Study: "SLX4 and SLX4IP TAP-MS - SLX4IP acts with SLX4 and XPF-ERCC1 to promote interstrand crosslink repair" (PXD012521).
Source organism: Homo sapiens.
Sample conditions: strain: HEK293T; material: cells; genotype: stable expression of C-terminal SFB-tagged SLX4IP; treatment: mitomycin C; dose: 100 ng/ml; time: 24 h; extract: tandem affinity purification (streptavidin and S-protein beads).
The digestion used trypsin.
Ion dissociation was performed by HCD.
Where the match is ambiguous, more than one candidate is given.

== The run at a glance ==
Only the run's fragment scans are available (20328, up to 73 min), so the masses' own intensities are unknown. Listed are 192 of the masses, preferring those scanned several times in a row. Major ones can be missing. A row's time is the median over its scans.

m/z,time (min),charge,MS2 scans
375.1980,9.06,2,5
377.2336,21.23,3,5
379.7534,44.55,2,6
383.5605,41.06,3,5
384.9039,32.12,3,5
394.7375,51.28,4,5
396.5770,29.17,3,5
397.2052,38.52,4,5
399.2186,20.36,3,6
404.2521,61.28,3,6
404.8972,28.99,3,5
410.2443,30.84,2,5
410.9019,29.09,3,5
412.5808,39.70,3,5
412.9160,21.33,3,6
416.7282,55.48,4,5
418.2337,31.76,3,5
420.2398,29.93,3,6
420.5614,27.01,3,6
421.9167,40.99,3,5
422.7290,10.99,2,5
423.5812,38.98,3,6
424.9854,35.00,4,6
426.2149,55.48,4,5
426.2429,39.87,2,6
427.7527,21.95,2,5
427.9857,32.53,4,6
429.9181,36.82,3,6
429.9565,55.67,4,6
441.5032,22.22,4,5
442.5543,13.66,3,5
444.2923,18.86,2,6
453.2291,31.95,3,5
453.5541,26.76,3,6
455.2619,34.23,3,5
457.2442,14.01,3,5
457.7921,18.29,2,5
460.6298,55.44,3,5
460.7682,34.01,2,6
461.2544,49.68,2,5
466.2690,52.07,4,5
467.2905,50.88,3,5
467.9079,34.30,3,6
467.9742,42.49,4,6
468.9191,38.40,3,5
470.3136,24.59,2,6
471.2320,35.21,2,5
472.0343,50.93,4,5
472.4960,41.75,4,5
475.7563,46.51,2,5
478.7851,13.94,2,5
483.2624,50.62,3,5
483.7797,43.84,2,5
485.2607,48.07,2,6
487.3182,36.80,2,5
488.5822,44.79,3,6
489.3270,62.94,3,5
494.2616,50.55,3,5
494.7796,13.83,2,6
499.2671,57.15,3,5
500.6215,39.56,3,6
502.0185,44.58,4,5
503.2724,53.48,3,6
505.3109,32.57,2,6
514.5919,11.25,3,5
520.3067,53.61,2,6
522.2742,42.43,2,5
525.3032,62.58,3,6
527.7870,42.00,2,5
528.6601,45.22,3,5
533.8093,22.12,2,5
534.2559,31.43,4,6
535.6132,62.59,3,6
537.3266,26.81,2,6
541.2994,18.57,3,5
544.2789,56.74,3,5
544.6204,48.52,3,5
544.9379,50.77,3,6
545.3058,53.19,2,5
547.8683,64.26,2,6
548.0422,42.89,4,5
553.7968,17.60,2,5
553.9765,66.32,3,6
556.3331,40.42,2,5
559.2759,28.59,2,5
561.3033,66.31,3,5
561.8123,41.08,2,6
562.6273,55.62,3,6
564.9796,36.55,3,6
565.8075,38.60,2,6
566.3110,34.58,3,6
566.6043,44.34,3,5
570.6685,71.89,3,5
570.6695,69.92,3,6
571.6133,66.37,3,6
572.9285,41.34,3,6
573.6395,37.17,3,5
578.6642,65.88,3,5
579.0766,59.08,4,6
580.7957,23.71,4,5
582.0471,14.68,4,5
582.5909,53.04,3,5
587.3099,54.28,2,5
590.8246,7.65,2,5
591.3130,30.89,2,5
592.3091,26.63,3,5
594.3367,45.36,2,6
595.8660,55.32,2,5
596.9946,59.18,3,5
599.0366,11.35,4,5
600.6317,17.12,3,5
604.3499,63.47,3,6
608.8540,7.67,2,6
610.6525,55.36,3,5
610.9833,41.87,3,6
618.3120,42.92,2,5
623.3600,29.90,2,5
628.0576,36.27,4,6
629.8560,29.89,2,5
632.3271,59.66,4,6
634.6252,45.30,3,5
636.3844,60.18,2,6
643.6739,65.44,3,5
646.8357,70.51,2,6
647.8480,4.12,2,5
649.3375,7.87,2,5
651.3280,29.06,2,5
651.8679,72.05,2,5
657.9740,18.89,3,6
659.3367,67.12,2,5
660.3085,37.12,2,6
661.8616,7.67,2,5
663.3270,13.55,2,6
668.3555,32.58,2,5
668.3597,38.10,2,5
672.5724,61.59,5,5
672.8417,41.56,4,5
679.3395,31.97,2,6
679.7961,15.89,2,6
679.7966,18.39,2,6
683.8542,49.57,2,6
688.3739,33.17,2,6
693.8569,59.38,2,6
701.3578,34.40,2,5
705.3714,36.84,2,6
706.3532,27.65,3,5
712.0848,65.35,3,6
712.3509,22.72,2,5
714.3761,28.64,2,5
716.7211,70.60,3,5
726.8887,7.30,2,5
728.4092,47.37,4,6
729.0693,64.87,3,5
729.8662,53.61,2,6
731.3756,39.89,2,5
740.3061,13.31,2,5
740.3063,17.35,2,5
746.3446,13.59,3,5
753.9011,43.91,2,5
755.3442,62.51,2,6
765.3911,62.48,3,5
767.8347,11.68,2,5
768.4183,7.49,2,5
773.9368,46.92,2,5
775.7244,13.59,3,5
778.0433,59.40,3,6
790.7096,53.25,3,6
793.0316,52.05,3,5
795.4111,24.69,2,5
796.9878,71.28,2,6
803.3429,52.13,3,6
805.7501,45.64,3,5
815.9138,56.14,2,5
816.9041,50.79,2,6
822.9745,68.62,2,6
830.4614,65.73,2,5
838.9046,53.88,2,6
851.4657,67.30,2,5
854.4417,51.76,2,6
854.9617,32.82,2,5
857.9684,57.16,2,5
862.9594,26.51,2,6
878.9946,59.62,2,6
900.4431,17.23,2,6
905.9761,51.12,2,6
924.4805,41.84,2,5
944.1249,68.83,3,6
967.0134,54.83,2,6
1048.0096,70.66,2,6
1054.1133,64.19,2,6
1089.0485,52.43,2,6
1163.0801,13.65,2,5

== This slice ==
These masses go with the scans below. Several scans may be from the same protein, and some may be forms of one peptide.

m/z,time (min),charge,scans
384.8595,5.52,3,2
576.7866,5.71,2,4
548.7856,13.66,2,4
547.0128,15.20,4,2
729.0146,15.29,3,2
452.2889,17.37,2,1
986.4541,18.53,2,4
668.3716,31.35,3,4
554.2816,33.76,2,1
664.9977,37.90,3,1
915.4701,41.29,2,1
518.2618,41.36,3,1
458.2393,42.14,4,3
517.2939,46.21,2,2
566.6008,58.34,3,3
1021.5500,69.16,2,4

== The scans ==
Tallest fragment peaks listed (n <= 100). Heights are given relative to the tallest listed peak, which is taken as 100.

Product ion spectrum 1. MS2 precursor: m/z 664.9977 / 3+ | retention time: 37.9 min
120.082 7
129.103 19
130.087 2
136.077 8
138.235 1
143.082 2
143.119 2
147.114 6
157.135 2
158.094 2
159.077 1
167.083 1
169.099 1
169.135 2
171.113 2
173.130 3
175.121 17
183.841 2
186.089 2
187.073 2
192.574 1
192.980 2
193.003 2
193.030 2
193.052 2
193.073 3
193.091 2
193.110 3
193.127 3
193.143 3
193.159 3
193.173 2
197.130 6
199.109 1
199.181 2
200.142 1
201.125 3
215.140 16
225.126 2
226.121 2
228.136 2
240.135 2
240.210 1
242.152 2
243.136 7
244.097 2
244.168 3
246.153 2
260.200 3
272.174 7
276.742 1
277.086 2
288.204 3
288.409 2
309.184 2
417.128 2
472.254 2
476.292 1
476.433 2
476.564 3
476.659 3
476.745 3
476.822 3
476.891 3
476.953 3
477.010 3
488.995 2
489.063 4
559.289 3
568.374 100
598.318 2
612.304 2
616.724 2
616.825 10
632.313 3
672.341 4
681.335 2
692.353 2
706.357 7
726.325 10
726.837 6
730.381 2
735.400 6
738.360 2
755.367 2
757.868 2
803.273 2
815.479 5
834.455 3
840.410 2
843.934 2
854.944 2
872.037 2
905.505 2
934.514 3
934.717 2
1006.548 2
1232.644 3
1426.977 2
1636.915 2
Leading candidate: ELLEM(ox)EPETAKFSPAER - 0.99
Protein: Endoribonuclease Dicer (DICER1, Q9UPY3)
Annotated peaks:
y1 175.121
a2 215.140
y11(2+) 616.825
immonium F 120.082
b2 243.136
y6 706.357
y12-18(2+) 672.341
y11 1232.644
y7 834.455
y5 559.289
y4 472.254
y8 905.505
y9 1006.548
y12(2+) 681.335
y1-17 158.094
b2-18 225.126

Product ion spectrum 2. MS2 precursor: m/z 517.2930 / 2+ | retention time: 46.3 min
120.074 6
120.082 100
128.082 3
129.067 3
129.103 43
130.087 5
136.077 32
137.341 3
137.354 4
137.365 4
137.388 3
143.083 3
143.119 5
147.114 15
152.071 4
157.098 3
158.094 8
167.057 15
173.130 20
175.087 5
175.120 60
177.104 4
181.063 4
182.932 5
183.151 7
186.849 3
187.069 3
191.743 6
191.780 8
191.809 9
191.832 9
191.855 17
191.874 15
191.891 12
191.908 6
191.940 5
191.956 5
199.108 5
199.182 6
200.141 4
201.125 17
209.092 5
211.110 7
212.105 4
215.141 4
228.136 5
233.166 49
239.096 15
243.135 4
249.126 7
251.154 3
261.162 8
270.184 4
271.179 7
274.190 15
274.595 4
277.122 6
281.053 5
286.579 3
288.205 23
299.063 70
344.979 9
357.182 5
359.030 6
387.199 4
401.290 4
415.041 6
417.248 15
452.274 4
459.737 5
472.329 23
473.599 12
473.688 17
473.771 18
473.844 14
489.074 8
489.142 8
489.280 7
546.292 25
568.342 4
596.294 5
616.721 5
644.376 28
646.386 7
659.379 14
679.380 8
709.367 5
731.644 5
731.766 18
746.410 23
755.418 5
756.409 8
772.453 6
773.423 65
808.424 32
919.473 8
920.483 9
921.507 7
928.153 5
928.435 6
Leading candidate: LSSSLERNK - 0.99
Protein: Msx2-interacting protein (SPEN, Q96T58)
Annotated peaks:
b7 773.423
y1-18 129.103
y4 546.292
y6 746.410
a2 173.130
b2 201.125
y1 147.114
y5 659.379
y8 920.483
y1-17 130.087
b4-18 357.182
b7-18 755.418

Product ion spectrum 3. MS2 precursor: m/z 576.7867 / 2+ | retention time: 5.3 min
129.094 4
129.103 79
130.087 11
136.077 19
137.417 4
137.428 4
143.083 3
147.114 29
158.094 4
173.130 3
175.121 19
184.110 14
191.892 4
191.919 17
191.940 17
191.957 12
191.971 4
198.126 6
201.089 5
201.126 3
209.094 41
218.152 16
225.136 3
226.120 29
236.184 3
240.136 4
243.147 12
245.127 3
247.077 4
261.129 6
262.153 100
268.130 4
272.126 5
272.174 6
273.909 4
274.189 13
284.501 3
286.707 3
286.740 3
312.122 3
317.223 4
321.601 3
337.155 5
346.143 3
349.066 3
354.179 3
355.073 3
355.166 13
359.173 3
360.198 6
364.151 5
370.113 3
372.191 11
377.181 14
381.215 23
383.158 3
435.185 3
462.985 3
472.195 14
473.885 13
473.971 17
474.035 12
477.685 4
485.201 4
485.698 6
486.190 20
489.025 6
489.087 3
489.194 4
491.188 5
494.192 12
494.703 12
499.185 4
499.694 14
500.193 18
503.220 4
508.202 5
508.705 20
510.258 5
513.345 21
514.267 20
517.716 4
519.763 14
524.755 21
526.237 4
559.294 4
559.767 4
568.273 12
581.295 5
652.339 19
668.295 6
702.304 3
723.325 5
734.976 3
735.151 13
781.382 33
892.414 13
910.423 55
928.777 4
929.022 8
Leading candidate: NKEEAAEYAK - 0.99
Protein: Small ribosomal subunit protein eS6 (RPS6, P62753)
Annotated peaks:
y1-18 129.103
y8 910.423
y7 781.382
b2-17 226.120
y1 147.114
y3 381.215
y6 652.339
immonium Y 136.077
y2 218.152
y9(2+) 519.763
b3-17 355.166
y8-18 892.414
b2 243.147
parent-17(2+) 568.273
b3 372.191
y1-17 130.087
int(EAA) 272.126
y5 581.295
y4 510.258
int(AEY) 364.151
b3-18 354.179
y2-17 201.126
int(AEY-18) 346.143
b2-18 225.136

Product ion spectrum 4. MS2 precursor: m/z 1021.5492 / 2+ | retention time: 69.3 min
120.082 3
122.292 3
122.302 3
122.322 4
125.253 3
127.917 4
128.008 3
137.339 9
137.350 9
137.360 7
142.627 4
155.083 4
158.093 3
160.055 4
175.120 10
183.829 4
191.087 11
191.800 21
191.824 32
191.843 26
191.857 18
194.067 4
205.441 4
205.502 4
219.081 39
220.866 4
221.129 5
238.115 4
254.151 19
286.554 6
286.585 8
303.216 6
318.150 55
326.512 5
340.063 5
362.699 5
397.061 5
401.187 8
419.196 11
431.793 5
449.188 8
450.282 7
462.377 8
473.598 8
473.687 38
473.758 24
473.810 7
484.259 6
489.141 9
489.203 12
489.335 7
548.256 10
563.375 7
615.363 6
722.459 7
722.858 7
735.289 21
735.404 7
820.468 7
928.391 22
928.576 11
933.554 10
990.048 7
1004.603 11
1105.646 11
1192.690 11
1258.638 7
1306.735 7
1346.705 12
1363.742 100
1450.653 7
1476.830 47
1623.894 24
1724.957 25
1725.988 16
Leading candidate: M(ox)AVTFIGNSTAIQELFKR - 0.99
Protein: Tubulin beta chain (TUBB, P07437)
Annotated peaks:
y12 1363.742
b3 318.150
y13 1476.830
b2 219.081
y15 1724.957
y14 1623.894
b3-64 254.151
y12-17 1346.705
y9 1105.646
y8 1004.603
b4 419.196
y10 1192.690
a2 191.087
y7 933.554
b5-18 548.256
y1 175.120
b4-18 401.187
y11 1306.735
y4 563.375
y3 450.282
y6 820.468
y2 303.216
b2-64 155.083
y1-17 158.093
immonium F 120.082

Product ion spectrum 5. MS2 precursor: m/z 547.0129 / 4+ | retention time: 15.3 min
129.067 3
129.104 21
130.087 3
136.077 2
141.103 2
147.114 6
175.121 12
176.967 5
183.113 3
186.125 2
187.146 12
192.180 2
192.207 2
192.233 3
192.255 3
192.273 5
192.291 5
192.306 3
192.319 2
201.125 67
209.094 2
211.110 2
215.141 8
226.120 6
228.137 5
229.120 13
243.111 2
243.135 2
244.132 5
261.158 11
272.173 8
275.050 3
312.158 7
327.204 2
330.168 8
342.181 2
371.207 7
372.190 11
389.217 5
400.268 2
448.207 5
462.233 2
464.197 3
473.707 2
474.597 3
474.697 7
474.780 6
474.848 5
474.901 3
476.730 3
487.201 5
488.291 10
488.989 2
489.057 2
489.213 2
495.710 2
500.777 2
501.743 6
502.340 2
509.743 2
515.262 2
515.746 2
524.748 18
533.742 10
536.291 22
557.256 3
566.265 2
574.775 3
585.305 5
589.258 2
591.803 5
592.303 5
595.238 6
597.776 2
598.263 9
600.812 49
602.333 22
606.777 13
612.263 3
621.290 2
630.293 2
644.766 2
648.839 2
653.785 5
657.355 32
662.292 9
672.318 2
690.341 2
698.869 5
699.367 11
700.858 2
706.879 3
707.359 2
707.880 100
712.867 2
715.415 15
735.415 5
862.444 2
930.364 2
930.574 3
Leading candidate: GRM(diox)SMKEVDEQM(ox)LNVQNK - 0.80 / GRMSM(diox)KEVDEQM(ox)LNVQNK - 0.05
Protein: Tubulin beta-4B chain (TUBB4B, P68371) (or a close relative)
Annotated peaks for the first candidate:
y5 602.333
y1-18 129.104
y6 715.415
y3-17 372.190
y2 261.158
b9(2+) 533.742
y4 488.291
b10(2+) 598.263
b11(2+) 662.292
y3-18 371.207
y1 147.114
b5 595.238
y3 389.217
b11-17(2+) 653.785
y2-17 244.132
y5-17 585.305
b4 464.197
y1-17 130.087
b10-18(2+) 589.258
y7 862.444

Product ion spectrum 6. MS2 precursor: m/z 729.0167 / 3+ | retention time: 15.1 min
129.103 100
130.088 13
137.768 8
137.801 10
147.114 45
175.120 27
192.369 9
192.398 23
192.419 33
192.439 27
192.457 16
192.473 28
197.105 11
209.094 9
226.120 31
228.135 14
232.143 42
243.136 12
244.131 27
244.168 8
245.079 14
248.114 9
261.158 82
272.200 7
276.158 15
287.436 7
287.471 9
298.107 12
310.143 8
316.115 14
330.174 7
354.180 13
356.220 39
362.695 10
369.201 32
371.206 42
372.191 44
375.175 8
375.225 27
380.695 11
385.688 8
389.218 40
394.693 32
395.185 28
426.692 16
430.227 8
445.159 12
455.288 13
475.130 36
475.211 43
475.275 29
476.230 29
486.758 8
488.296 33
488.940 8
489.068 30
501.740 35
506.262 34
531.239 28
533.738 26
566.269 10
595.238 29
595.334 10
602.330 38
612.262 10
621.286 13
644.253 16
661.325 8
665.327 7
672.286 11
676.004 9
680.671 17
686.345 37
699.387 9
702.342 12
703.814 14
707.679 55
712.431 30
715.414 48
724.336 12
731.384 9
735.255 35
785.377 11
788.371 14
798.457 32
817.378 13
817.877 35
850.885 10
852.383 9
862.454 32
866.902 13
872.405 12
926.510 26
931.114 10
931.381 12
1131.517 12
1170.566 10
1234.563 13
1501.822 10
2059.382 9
Leading candidate: GRMSM(diox)KEVDEQM(ox)LNVQNK - 0.45 / GRM(diox)SMKEVDEQM(ox)LNVQNK - 0.40
Protein: Tubulin beta-4B chain (TUBB4B, P68371) (or a close relative)
Annotated peaks for the first candidate:
y1-18 129.103
y2 261.158
parent-64(3+) 707.679
y6 715.414
y1 147.114
y3-17 372.191
y3-18 371.206
y3 389.218
y5 602.330
y7 862.454
y7-64 798.457
b5 595.238
b8(2+) 476.230
y2-17 244.131
b9(2+) 533.738
y8-64 926.510
b7(2+) 426.692
y1-17 130.088
b2-17 197.105
b7 852.383
int(M(ox)LN) 375.175

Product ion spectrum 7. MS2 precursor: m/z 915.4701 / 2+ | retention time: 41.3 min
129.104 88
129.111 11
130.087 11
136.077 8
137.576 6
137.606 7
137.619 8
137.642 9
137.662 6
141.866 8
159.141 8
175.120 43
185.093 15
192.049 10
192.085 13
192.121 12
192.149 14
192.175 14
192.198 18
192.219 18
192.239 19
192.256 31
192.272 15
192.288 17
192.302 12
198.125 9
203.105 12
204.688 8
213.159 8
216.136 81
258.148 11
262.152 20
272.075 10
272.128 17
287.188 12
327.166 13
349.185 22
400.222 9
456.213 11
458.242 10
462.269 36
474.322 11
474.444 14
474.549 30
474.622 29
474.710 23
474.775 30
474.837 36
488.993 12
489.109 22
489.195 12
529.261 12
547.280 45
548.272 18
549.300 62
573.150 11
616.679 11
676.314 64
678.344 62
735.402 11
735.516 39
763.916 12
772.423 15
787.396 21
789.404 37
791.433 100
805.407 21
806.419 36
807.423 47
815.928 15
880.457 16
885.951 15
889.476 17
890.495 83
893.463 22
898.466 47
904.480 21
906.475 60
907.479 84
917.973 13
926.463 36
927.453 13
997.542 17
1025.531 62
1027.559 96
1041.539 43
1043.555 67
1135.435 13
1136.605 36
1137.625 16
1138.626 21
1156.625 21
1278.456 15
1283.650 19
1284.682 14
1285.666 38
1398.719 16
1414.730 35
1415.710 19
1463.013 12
Leading candidate: ELRRQNEDIEPTSSR - 0.90
Protein: WD repeat-containing protein 70 (WDR70, Q9NW82)
Annotated peaks:
y6 676.314
y5 547.280
y1 175.120
y7 789.404
b7 926.463
y3 349.185
y2 262.152
b10 1283.650

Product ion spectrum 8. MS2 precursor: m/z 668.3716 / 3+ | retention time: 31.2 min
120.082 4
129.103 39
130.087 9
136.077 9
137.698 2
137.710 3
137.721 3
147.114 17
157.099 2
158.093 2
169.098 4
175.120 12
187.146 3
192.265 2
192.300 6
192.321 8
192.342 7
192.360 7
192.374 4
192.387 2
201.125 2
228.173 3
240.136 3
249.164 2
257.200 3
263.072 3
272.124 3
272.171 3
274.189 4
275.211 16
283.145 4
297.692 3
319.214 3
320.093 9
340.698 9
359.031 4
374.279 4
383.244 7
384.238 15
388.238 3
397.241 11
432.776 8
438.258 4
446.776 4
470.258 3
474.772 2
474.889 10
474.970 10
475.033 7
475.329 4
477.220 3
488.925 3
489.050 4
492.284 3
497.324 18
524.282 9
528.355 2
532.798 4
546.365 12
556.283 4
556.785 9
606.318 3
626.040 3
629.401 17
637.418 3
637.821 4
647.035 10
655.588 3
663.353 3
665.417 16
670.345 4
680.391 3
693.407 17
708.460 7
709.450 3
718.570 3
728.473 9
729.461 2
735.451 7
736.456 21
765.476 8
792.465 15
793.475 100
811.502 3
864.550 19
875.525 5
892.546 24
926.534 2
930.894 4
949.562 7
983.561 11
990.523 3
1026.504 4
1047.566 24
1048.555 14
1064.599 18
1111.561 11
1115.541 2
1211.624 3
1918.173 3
Leading candidate: LNRLPAAGVGDM(ox)VM(ox)ATVKK - 0.99
Protein: Large ribosomal subunit protein uL14 (RPL23, P62829)
Annotated peaks:
b8 793.475
y1-18 129.103
b11-17 1047.566
b9 892.546
b7 736.456
a9 864.550
b4 497.324
b11 1064.599
y6-64 629.401
y6 693.407
y1 147.114
b6 665.417
y2 275.211
y7 792.465
b3 384.238
y5 546.365
b8(2+) 397.241
y10 1111.561
parent-64(3+) 647.035
b11-17(2+) 524.282
y1-17 130.087
y7-64 728.473
int(GDM(ox)) 320.093
a8 765.476
a7 708.460
b10 949.562
b9-17 875.525
y10(2+) 556.283
b9-17(2+) 438.258
int(PA) 169.098
b9(2+) 446.776
b11(2+) 532.798
y4 475.329
y3 374.279
int(PAA) 240.136
y8(2+) 470.258
int(VK) 228.173
b12 1211.624
b12(2+) 606.318
b5(2+) 297.692
a6 637.418
y2-18 257.200
int(DM(ox)) 263.072
b8-18(2+) 388.238
b4(2+) 249.164
int(GV) 157.099
y5-18 528.355
int(TV) 201.125

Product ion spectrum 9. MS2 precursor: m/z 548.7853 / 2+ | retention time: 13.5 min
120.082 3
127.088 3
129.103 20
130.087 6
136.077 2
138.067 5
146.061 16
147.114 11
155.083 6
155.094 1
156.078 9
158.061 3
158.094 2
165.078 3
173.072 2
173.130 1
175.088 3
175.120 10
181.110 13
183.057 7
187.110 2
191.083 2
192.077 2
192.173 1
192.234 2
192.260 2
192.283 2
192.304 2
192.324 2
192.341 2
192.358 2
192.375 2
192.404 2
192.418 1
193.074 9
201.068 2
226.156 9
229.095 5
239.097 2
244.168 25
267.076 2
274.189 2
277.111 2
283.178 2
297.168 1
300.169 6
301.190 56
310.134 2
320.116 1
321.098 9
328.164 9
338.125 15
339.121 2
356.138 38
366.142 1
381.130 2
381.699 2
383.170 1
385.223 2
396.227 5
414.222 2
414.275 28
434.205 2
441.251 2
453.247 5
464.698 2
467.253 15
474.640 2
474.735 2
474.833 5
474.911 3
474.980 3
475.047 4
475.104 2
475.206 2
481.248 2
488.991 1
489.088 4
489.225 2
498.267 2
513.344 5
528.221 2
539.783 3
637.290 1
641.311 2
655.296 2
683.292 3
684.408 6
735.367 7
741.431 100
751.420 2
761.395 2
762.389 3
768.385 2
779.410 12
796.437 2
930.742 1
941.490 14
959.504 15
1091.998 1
Leading candidate: HSMKAHMVR - 0.75
Protein: Zinc finger protein ZXDC (ZXDC, Q2QGD7), if the peptide is right
Annotated peaks:
y6 741.431
b3 356.138
y8 959.504
b3-18 338.125
y8-18 941.490
y1 175.120
parent-18(2+) 539.783
y1-17 158.094
y2 274.189

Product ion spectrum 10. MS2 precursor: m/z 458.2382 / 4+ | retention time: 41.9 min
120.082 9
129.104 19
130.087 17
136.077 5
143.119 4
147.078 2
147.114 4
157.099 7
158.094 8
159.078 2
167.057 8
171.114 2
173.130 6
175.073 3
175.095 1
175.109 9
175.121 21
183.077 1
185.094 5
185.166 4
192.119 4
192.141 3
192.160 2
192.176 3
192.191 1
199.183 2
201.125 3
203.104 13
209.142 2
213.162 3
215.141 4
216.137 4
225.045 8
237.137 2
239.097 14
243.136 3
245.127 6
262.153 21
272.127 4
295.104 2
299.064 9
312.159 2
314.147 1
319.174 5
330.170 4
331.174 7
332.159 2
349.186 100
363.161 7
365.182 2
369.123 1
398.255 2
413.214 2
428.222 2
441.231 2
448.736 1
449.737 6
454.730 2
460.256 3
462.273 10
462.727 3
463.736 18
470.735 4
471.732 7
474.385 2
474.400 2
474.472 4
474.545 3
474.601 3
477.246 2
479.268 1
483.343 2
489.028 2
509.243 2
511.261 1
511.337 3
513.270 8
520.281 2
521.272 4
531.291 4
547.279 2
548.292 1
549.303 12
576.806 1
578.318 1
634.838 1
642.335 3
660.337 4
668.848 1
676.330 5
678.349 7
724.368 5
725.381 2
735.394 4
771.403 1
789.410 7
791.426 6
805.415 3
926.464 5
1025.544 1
Same neutral mass as scan 7, at another charge. Recurring here: scan 7's b7, y1, y2, y3, y5, y6 and y7.
Leading candidate: ELRRQNEDIEPTSSR - 0.99
Protein: WD repeat-containing protein 70 (WDR70, Q9NW82)
Annotated peaks:
y3 349.186
y1 175.121
y2 262.153
b7(2+) 463.736
y1-17 158.094
y3-18 331.174
y7 789.410
y2-17 245.127
b7 926.464
y6 676.330
a2 215.141
b2 243.136
b7-18(2+) 454.730
y3-17 332.159
y5 547.279
y3(2+) 175.095
y7-18 771.403

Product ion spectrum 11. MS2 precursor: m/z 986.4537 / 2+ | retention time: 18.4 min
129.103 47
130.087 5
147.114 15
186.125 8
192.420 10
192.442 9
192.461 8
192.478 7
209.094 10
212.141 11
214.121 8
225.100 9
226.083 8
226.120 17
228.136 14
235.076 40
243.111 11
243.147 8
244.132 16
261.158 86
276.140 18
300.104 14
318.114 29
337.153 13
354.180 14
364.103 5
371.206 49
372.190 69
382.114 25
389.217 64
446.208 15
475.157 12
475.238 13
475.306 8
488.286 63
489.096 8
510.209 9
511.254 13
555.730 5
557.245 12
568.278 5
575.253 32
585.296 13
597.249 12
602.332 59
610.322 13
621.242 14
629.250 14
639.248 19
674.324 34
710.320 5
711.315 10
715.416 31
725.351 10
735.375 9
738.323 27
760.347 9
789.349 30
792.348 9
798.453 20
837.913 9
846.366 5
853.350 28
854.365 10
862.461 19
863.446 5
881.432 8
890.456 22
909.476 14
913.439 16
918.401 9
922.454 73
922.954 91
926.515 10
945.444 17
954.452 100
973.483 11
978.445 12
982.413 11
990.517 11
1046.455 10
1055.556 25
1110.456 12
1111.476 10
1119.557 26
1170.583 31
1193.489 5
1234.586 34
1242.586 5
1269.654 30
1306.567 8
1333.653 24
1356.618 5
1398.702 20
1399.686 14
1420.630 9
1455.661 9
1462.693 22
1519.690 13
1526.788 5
Leading candidate: MSM(diox)KEVDEQM(ox)LNVQNK - 0.65 / M(diox)SMKEVDEQM(ox)LNVQNK - 0.25
Protein: Tubulin beta-4B chain (TUBB4B, P68371) (or a close relative)
Annotated peaks for the first candidate:
parent-64(2+) 954.452
y2 261.158
y3-17 372.190
y3 389.217
y4 488.286
y5 602.332
y3-18 371.206
y1-18 129.103
y10 1234.586
y10-64 1170.583
y6 715.416
y11-64 1269.654
b7 853.350
b6 738.323
y9 1119.557
y9-64 1055.556
b3 382.114
y11 1333.653
y12 1462.693
y12-64 1398.702
y7-64 798.453
y7 862.461
b5 639.248
y2-17 244.132
y1 147.114
b5-18 621.242
b10(2+) 629.250
b13-64 1519.690
b9 1110.456
y8 990.517
y8-17 973.483
y8-64 926.515
b4 510.209
b12-64 1420.630
b13(2+) 792.348
y2-18 243.147
y13-64 1526.788
b9(2+) 555.730
b3-18 364.103
b10-64 1193.489
y1-17 130.087

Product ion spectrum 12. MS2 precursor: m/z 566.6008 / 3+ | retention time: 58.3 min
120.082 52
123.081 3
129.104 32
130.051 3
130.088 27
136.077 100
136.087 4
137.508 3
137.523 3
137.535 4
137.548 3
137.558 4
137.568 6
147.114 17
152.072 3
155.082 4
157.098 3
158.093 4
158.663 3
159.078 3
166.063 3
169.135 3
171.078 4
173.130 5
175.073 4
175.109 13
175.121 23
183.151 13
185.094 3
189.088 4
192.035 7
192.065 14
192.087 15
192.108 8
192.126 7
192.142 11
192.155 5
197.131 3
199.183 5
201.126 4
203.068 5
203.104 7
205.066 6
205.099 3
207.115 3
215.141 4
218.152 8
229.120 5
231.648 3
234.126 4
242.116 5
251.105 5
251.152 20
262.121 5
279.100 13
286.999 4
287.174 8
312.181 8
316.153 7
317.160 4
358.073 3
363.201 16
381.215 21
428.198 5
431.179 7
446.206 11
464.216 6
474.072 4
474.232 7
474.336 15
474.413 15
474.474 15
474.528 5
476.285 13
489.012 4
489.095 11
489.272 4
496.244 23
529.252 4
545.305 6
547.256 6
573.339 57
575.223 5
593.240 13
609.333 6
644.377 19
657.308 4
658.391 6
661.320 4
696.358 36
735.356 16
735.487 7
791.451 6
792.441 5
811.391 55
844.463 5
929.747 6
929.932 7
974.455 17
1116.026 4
Leading candidate: TTGFGM(ox)IYDSLDYAK - 0.99
Protein: Small ribosomal subunit protein eS24 (RPS24, P62847)
Annotated peaks:
immonium Y 136.077
y7 811.391
immonium F 120.082
y6 696.358
y1-18 129.104
y1-17 130.088
y4 496.244
y3 381.215
y8 974.455
y1 147.114
int(YD) 279.100
a2 175.109
b6-18 593.240
b5-18 446.206
y2 218.152
b2 203.104
int(DSLD) 431.179
int(DSL) 316.153
b5 464.216
int(GM(ox)) 205.066
b6-64 547.256
y5 609.333
int(YD-28) 251.105
int(DS) 203.068
int(LD) 229.120
b3-18 242.116
int(GFG) 262.121
int(DS-28) 175.073
y2-17 201.126
int(TG) 159.078
b2-18 185.094
int(GF) 205.099

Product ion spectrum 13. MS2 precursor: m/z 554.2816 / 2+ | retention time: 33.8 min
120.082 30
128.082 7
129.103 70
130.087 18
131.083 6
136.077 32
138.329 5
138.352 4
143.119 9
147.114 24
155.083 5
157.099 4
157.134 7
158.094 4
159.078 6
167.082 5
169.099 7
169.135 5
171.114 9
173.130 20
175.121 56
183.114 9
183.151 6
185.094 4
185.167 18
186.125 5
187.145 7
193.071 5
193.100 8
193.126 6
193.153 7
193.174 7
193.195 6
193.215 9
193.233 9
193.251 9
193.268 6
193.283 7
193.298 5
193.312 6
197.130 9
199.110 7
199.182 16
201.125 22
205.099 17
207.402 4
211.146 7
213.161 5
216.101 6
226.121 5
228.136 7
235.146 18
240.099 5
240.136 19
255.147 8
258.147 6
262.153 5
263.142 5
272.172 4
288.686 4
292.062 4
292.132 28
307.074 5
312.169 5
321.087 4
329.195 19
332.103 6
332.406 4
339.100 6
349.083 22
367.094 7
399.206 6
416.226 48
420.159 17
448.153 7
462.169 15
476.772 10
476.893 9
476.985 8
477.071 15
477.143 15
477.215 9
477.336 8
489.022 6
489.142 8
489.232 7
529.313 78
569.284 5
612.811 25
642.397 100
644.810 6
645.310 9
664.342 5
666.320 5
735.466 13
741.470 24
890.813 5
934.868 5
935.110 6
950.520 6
Leading candidate: KTSPYDSGPR - 0.90
Protein: Glycosaminoglycan xylosylkinase (FAM20B, O75063)
Annotated peaks:
y1 175.121
y4 416.226
immonium Y 136.077
y3 329.195
y2-17 255.147
y4-17 399.206
y3-17 312.169
y2 272.172
y1-17 158.094

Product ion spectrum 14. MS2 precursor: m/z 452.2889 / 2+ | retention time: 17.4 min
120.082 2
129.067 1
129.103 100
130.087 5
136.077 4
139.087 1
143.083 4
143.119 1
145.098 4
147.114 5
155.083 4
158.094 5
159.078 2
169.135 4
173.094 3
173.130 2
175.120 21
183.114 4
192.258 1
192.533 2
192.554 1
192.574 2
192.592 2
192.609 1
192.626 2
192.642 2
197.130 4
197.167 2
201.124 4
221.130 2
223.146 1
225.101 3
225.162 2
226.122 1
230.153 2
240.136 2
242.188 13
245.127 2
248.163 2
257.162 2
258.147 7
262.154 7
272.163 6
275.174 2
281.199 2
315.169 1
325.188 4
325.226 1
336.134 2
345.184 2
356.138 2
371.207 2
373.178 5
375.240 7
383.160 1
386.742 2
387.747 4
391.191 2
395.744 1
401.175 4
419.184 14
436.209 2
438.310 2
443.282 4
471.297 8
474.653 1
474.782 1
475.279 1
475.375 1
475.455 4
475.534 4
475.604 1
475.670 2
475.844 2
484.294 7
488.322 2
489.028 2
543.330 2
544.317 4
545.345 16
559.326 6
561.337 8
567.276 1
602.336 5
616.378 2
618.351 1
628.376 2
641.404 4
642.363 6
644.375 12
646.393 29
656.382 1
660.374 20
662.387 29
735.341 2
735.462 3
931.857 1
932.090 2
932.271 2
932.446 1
Leading candidate: KITSVISR - 0.98
Protein: Msx2-interacting protein (SPEN, Q96T58)
Annotated peaks:
y6 662.387
y1 175.120
b2 242.188
y6-18 644.375
y5 561.337
y2 262.154
y3 375.240
y5-18(2+) 272.163
y1-17 158.094
y5-17 544.317
parent-18(2+) 443.282
y2-17 245.127
y5-18 543.330
b2-17 225.162
b3-18 325.226

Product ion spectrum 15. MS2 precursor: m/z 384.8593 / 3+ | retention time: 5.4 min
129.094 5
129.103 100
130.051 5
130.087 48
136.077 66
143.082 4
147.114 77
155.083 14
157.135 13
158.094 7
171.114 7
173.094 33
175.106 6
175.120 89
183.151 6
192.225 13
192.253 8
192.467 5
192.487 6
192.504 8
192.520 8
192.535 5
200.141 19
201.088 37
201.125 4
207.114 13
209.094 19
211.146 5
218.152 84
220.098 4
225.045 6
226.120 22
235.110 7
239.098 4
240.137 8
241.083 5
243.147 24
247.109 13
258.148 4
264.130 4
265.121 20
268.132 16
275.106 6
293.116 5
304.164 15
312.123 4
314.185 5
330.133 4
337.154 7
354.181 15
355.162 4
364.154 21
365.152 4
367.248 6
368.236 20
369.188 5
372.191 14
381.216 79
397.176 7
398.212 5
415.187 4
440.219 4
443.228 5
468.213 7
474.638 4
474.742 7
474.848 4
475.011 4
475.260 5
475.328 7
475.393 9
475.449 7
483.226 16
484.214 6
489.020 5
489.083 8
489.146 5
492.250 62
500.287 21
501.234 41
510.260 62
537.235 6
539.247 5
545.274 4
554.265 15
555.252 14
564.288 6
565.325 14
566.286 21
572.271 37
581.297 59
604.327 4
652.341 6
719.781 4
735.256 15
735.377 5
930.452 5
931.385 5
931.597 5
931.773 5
Same neutral mass as scan 3, at another charge and at about the same time. Shared peaks include scan 3's b2, b3, y1, y2, y3, y4, y5 and y6.
Leading candidate: NKEEAAEYAK - 0.99
Protein: Small ribosomal subunit protein eS6 (RPS6, P62753)
Annotated peaks:
y1-18 129.103
y2 218.152
y3 381.216
y1 147.114
immonium Y 136.077
y4 510.260
y4-18 492.250
y5 581.297
y1-17 130.087
b4 501.234
b5 572.271
int(EA) 201.088
int(EA-28) 173.094
b2 243.147
b2-17 226.120
int(AEY) 364.154
int(EY-28) 265.121
y2-18 200.141
b4-18 483.226
b5-18 554.265
b3-18 354.181
b3 372.191
int(YA-28) 207.114
int(KE-18) 240.137
b8(2+) 468.213
int(YA) 235.110
y6 652.341
int(EY-18) 275.106
int(EY) 293.116
y2-17 201.125
int(KE) 258.148
b3-17 355.162
int(EEA-18) 312.123
int(EEA) 330.133
int(AA) 143.082

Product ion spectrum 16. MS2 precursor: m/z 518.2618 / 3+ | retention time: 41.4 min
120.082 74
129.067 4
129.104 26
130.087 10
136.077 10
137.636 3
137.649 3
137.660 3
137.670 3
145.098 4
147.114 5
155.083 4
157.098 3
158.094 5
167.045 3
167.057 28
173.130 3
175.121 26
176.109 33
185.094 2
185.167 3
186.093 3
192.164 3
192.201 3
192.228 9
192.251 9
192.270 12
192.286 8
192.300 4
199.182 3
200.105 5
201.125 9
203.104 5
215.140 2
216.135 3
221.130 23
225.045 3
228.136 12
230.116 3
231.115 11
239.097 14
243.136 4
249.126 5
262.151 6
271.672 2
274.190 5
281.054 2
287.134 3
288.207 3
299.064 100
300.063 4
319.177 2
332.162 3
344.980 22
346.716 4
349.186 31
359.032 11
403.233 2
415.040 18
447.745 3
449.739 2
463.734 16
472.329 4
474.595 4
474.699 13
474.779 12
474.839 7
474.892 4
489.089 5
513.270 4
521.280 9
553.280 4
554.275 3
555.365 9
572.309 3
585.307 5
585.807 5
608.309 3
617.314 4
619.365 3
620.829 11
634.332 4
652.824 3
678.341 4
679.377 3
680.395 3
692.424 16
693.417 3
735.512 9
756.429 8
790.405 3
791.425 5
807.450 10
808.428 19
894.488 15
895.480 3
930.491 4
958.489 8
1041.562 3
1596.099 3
Leading candidate: FTAGAFSDHM(ox)ALLR - 0.99
Protein: 3'-5' RNA helicase YTHDC2 (YTHDC2, Q9H6S0)
Annotated peaks:
immonium F 120.082
y1 175.121
a2 221.130
y6-64 692.424
y8-64 894.488
y12-64(2+) 620.829
b2-18 231.115
y7-64 807.450
y5-64 555.365
y9-64(2+) 521.280
y8 958.489
y6 756.429
b2 249.126
y1-17 158.094
int(AGA) 200.105
y4 472.329
y9(2+) 553.280
y11(2+) 617.314
y11-18(2+) 608.309
y5 619.365
y9-64 1041.562
int(TAG) 230.116
y2 288.207
y12(2+) 652.824

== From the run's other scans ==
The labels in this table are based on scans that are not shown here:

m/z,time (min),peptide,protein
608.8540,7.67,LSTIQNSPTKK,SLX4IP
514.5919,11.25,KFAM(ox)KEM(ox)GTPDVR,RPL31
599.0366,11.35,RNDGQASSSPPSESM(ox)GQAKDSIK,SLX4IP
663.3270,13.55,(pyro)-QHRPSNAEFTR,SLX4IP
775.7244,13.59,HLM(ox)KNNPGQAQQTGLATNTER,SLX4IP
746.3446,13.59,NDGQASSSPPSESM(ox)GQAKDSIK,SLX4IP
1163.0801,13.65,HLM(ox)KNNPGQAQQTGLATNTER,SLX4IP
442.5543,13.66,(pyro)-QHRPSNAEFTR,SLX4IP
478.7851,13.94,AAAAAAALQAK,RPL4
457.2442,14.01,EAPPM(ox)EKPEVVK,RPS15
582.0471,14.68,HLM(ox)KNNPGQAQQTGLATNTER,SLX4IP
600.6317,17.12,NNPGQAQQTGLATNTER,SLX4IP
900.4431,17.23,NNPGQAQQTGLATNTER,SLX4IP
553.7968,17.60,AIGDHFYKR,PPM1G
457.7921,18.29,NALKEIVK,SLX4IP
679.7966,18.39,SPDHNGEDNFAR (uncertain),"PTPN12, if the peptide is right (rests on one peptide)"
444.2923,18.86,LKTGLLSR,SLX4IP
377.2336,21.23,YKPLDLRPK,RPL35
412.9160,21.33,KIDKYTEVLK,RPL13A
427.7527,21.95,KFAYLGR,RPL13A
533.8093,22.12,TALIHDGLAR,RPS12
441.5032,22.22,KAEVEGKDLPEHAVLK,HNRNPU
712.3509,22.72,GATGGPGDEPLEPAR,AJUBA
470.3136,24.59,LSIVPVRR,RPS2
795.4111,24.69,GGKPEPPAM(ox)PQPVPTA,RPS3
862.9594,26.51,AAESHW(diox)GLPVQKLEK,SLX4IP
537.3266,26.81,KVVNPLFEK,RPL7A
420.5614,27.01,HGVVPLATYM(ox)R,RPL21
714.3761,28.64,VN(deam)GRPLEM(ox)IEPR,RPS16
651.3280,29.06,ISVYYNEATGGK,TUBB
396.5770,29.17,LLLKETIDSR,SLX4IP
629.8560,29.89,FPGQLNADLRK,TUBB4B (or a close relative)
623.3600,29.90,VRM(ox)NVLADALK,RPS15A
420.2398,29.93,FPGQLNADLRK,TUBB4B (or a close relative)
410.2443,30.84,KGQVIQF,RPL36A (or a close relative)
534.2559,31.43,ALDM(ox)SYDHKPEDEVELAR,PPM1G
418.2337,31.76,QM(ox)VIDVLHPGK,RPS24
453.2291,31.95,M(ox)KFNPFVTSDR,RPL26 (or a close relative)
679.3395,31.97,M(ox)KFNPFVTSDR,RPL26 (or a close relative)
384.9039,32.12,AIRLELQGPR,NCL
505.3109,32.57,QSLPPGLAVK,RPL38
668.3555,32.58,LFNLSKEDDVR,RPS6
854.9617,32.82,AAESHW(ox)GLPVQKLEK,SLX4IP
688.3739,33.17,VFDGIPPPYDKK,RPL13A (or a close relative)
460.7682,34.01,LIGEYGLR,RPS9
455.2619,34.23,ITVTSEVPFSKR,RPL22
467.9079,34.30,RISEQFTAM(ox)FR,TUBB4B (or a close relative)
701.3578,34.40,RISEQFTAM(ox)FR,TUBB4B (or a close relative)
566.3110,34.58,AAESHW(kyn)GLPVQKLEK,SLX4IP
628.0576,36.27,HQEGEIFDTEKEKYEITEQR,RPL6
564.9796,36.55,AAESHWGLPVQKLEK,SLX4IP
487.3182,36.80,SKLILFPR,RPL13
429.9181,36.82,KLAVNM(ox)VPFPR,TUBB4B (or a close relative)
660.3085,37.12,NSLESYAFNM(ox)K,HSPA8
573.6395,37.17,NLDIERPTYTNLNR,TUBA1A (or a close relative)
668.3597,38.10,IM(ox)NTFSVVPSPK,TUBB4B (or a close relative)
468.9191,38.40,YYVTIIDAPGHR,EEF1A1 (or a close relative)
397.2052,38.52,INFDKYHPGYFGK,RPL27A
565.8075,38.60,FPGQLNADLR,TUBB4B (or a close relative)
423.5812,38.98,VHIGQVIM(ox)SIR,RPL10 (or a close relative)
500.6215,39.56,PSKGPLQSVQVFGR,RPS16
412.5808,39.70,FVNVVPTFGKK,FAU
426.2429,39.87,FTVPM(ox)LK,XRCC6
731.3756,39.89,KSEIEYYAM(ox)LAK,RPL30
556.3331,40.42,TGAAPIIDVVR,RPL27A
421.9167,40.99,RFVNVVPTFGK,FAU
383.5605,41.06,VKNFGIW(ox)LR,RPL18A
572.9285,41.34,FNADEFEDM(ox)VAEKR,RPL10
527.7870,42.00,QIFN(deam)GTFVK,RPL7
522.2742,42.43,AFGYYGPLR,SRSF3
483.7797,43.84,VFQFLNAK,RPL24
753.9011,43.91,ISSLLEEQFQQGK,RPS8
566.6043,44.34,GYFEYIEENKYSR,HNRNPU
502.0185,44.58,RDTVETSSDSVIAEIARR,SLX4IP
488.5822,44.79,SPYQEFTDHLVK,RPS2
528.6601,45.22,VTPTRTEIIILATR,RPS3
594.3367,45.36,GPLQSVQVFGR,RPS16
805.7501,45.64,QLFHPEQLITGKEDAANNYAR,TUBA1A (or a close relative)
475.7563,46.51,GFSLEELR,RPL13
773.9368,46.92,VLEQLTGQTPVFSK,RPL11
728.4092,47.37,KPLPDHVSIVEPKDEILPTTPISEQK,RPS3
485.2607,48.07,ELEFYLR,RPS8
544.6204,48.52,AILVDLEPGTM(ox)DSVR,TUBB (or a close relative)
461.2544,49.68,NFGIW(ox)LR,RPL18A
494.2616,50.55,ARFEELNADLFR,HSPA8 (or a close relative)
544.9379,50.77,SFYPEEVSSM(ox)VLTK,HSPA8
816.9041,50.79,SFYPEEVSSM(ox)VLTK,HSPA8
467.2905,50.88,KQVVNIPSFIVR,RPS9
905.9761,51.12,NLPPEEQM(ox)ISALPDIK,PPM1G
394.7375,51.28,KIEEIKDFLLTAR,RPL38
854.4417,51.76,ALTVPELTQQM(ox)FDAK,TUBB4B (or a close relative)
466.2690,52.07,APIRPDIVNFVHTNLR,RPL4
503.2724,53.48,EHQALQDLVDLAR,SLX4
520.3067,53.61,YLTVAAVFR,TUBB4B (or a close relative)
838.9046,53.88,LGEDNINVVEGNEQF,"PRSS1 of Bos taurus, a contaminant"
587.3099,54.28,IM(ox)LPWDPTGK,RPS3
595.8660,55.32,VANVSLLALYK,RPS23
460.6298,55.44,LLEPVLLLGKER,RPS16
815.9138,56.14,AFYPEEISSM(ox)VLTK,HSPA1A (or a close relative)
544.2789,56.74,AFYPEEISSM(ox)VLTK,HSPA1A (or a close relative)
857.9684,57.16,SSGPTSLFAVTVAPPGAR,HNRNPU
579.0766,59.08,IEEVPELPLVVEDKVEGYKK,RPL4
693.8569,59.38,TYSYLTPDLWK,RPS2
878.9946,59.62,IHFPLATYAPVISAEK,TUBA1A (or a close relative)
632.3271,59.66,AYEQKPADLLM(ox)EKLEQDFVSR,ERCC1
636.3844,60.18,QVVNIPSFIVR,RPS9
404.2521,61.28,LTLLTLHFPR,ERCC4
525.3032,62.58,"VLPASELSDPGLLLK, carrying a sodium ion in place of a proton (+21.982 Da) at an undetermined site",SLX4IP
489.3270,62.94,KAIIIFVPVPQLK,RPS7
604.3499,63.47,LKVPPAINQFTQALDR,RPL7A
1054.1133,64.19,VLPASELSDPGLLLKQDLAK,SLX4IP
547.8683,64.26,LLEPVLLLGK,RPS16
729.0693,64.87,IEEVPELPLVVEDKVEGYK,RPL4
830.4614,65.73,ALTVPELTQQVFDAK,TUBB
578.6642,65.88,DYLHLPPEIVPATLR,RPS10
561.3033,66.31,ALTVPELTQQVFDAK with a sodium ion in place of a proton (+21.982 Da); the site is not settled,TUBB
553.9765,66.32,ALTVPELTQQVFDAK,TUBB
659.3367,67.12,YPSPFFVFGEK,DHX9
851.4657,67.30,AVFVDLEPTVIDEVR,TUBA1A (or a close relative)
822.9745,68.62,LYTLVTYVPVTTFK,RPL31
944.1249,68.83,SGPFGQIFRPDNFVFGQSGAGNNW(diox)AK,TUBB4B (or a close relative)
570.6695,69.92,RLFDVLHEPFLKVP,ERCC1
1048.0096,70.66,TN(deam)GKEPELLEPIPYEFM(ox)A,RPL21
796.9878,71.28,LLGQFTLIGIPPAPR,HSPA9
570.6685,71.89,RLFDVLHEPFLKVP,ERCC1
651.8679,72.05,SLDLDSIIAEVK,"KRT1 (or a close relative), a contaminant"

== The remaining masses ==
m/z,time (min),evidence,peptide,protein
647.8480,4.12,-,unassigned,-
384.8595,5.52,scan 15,NKEEAAEYAK,RPS6
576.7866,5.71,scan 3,NKEEAAEYAK,RPS6
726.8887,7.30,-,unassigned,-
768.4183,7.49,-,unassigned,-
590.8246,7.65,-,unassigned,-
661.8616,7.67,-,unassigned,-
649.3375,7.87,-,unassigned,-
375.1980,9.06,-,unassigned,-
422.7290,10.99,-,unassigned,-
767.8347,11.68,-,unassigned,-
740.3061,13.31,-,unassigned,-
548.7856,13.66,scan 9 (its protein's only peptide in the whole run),HSMKAHMVR (uncertain),"ZXDC, if the peptide is right (rests on one peptide)"
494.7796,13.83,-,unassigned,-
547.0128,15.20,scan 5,GRM(diox)SMKEVDEQM(ox)LNVQNK (site uncertain),TUBB4B (or a close relative)
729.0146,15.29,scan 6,GRMSM(diox)KEVDEQM(ox)LNVQNK (site uncertain),TUBB4B (or a close relative)
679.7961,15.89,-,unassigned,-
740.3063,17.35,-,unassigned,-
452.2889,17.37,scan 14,KITSVISR,SPEN
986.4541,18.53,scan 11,MSM(diox)KEVDEQM(ox)LNVQNK (site uncertain),TUBB4B (or a close relative)
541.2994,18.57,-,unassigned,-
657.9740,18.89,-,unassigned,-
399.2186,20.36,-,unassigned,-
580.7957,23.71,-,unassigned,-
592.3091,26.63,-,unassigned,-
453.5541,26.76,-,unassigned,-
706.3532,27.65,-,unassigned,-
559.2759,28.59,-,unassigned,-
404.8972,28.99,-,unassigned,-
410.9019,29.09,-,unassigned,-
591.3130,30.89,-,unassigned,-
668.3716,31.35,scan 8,LNRLPAAGVGDM(ox)VM(ox)ATVKK,RPL23
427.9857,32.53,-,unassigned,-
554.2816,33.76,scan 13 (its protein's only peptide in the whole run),KTSPYDSGPR,FAM20B (rests on one peptide)
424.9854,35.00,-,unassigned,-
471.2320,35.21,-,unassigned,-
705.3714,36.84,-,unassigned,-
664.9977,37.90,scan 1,ELLEM(ox)EPETAKFSPAER,DICER1
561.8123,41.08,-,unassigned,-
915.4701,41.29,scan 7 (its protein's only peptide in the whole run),ELRRQNEDIEPTSSR,WDR70 (rests on one peptide)
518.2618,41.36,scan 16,FTAGAFSDHM(ox)ALLR,YTHDC2
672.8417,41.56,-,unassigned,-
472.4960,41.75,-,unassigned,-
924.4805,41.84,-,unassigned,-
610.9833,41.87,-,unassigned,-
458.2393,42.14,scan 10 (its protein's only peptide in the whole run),ELRRQNEDIEPTSSR,WDR70 (rests on one peptide)
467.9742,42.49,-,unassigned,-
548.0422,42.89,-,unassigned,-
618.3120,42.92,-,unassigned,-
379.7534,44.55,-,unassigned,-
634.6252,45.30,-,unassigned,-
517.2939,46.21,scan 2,LSSSLERNK,SPEN
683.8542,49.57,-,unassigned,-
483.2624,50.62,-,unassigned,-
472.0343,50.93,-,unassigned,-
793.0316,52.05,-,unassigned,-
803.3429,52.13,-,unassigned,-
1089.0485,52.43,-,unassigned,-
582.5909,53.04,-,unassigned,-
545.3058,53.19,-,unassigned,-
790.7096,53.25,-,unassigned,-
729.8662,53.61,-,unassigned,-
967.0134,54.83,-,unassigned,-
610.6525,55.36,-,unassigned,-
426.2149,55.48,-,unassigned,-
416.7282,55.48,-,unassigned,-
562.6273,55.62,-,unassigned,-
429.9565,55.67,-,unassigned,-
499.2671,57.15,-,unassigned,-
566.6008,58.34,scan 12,TTGFGM(ox)IYDSLDYAK,RPS24
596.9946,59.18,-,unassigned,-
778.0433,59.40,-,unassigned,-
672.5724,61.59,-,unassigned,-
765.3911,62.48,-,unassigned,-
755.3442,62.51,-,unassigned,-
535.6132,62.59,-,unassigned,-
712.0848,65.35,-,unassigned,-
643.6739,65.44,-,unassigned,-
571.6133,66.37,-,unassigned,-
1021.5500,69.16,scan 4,M(ox)AVTFIGNSTAIQELFKR,TUBB
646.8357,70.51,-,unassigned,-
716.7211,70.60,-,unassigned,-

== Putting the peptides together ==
- Scans 2 and 14: 2 peptides of Msx2-interacting protein (SPEN, Q96T58). These scans cover residues 1422-1430 and 2617-2624 of its 3664 residues.
- Scans 5, 6 and 11: 2 peptides of Tubulin beta-4B chain (TUBB4B, P68371). These scans cover residues 319-336 of its 445 residues. Each could also come from a close relative.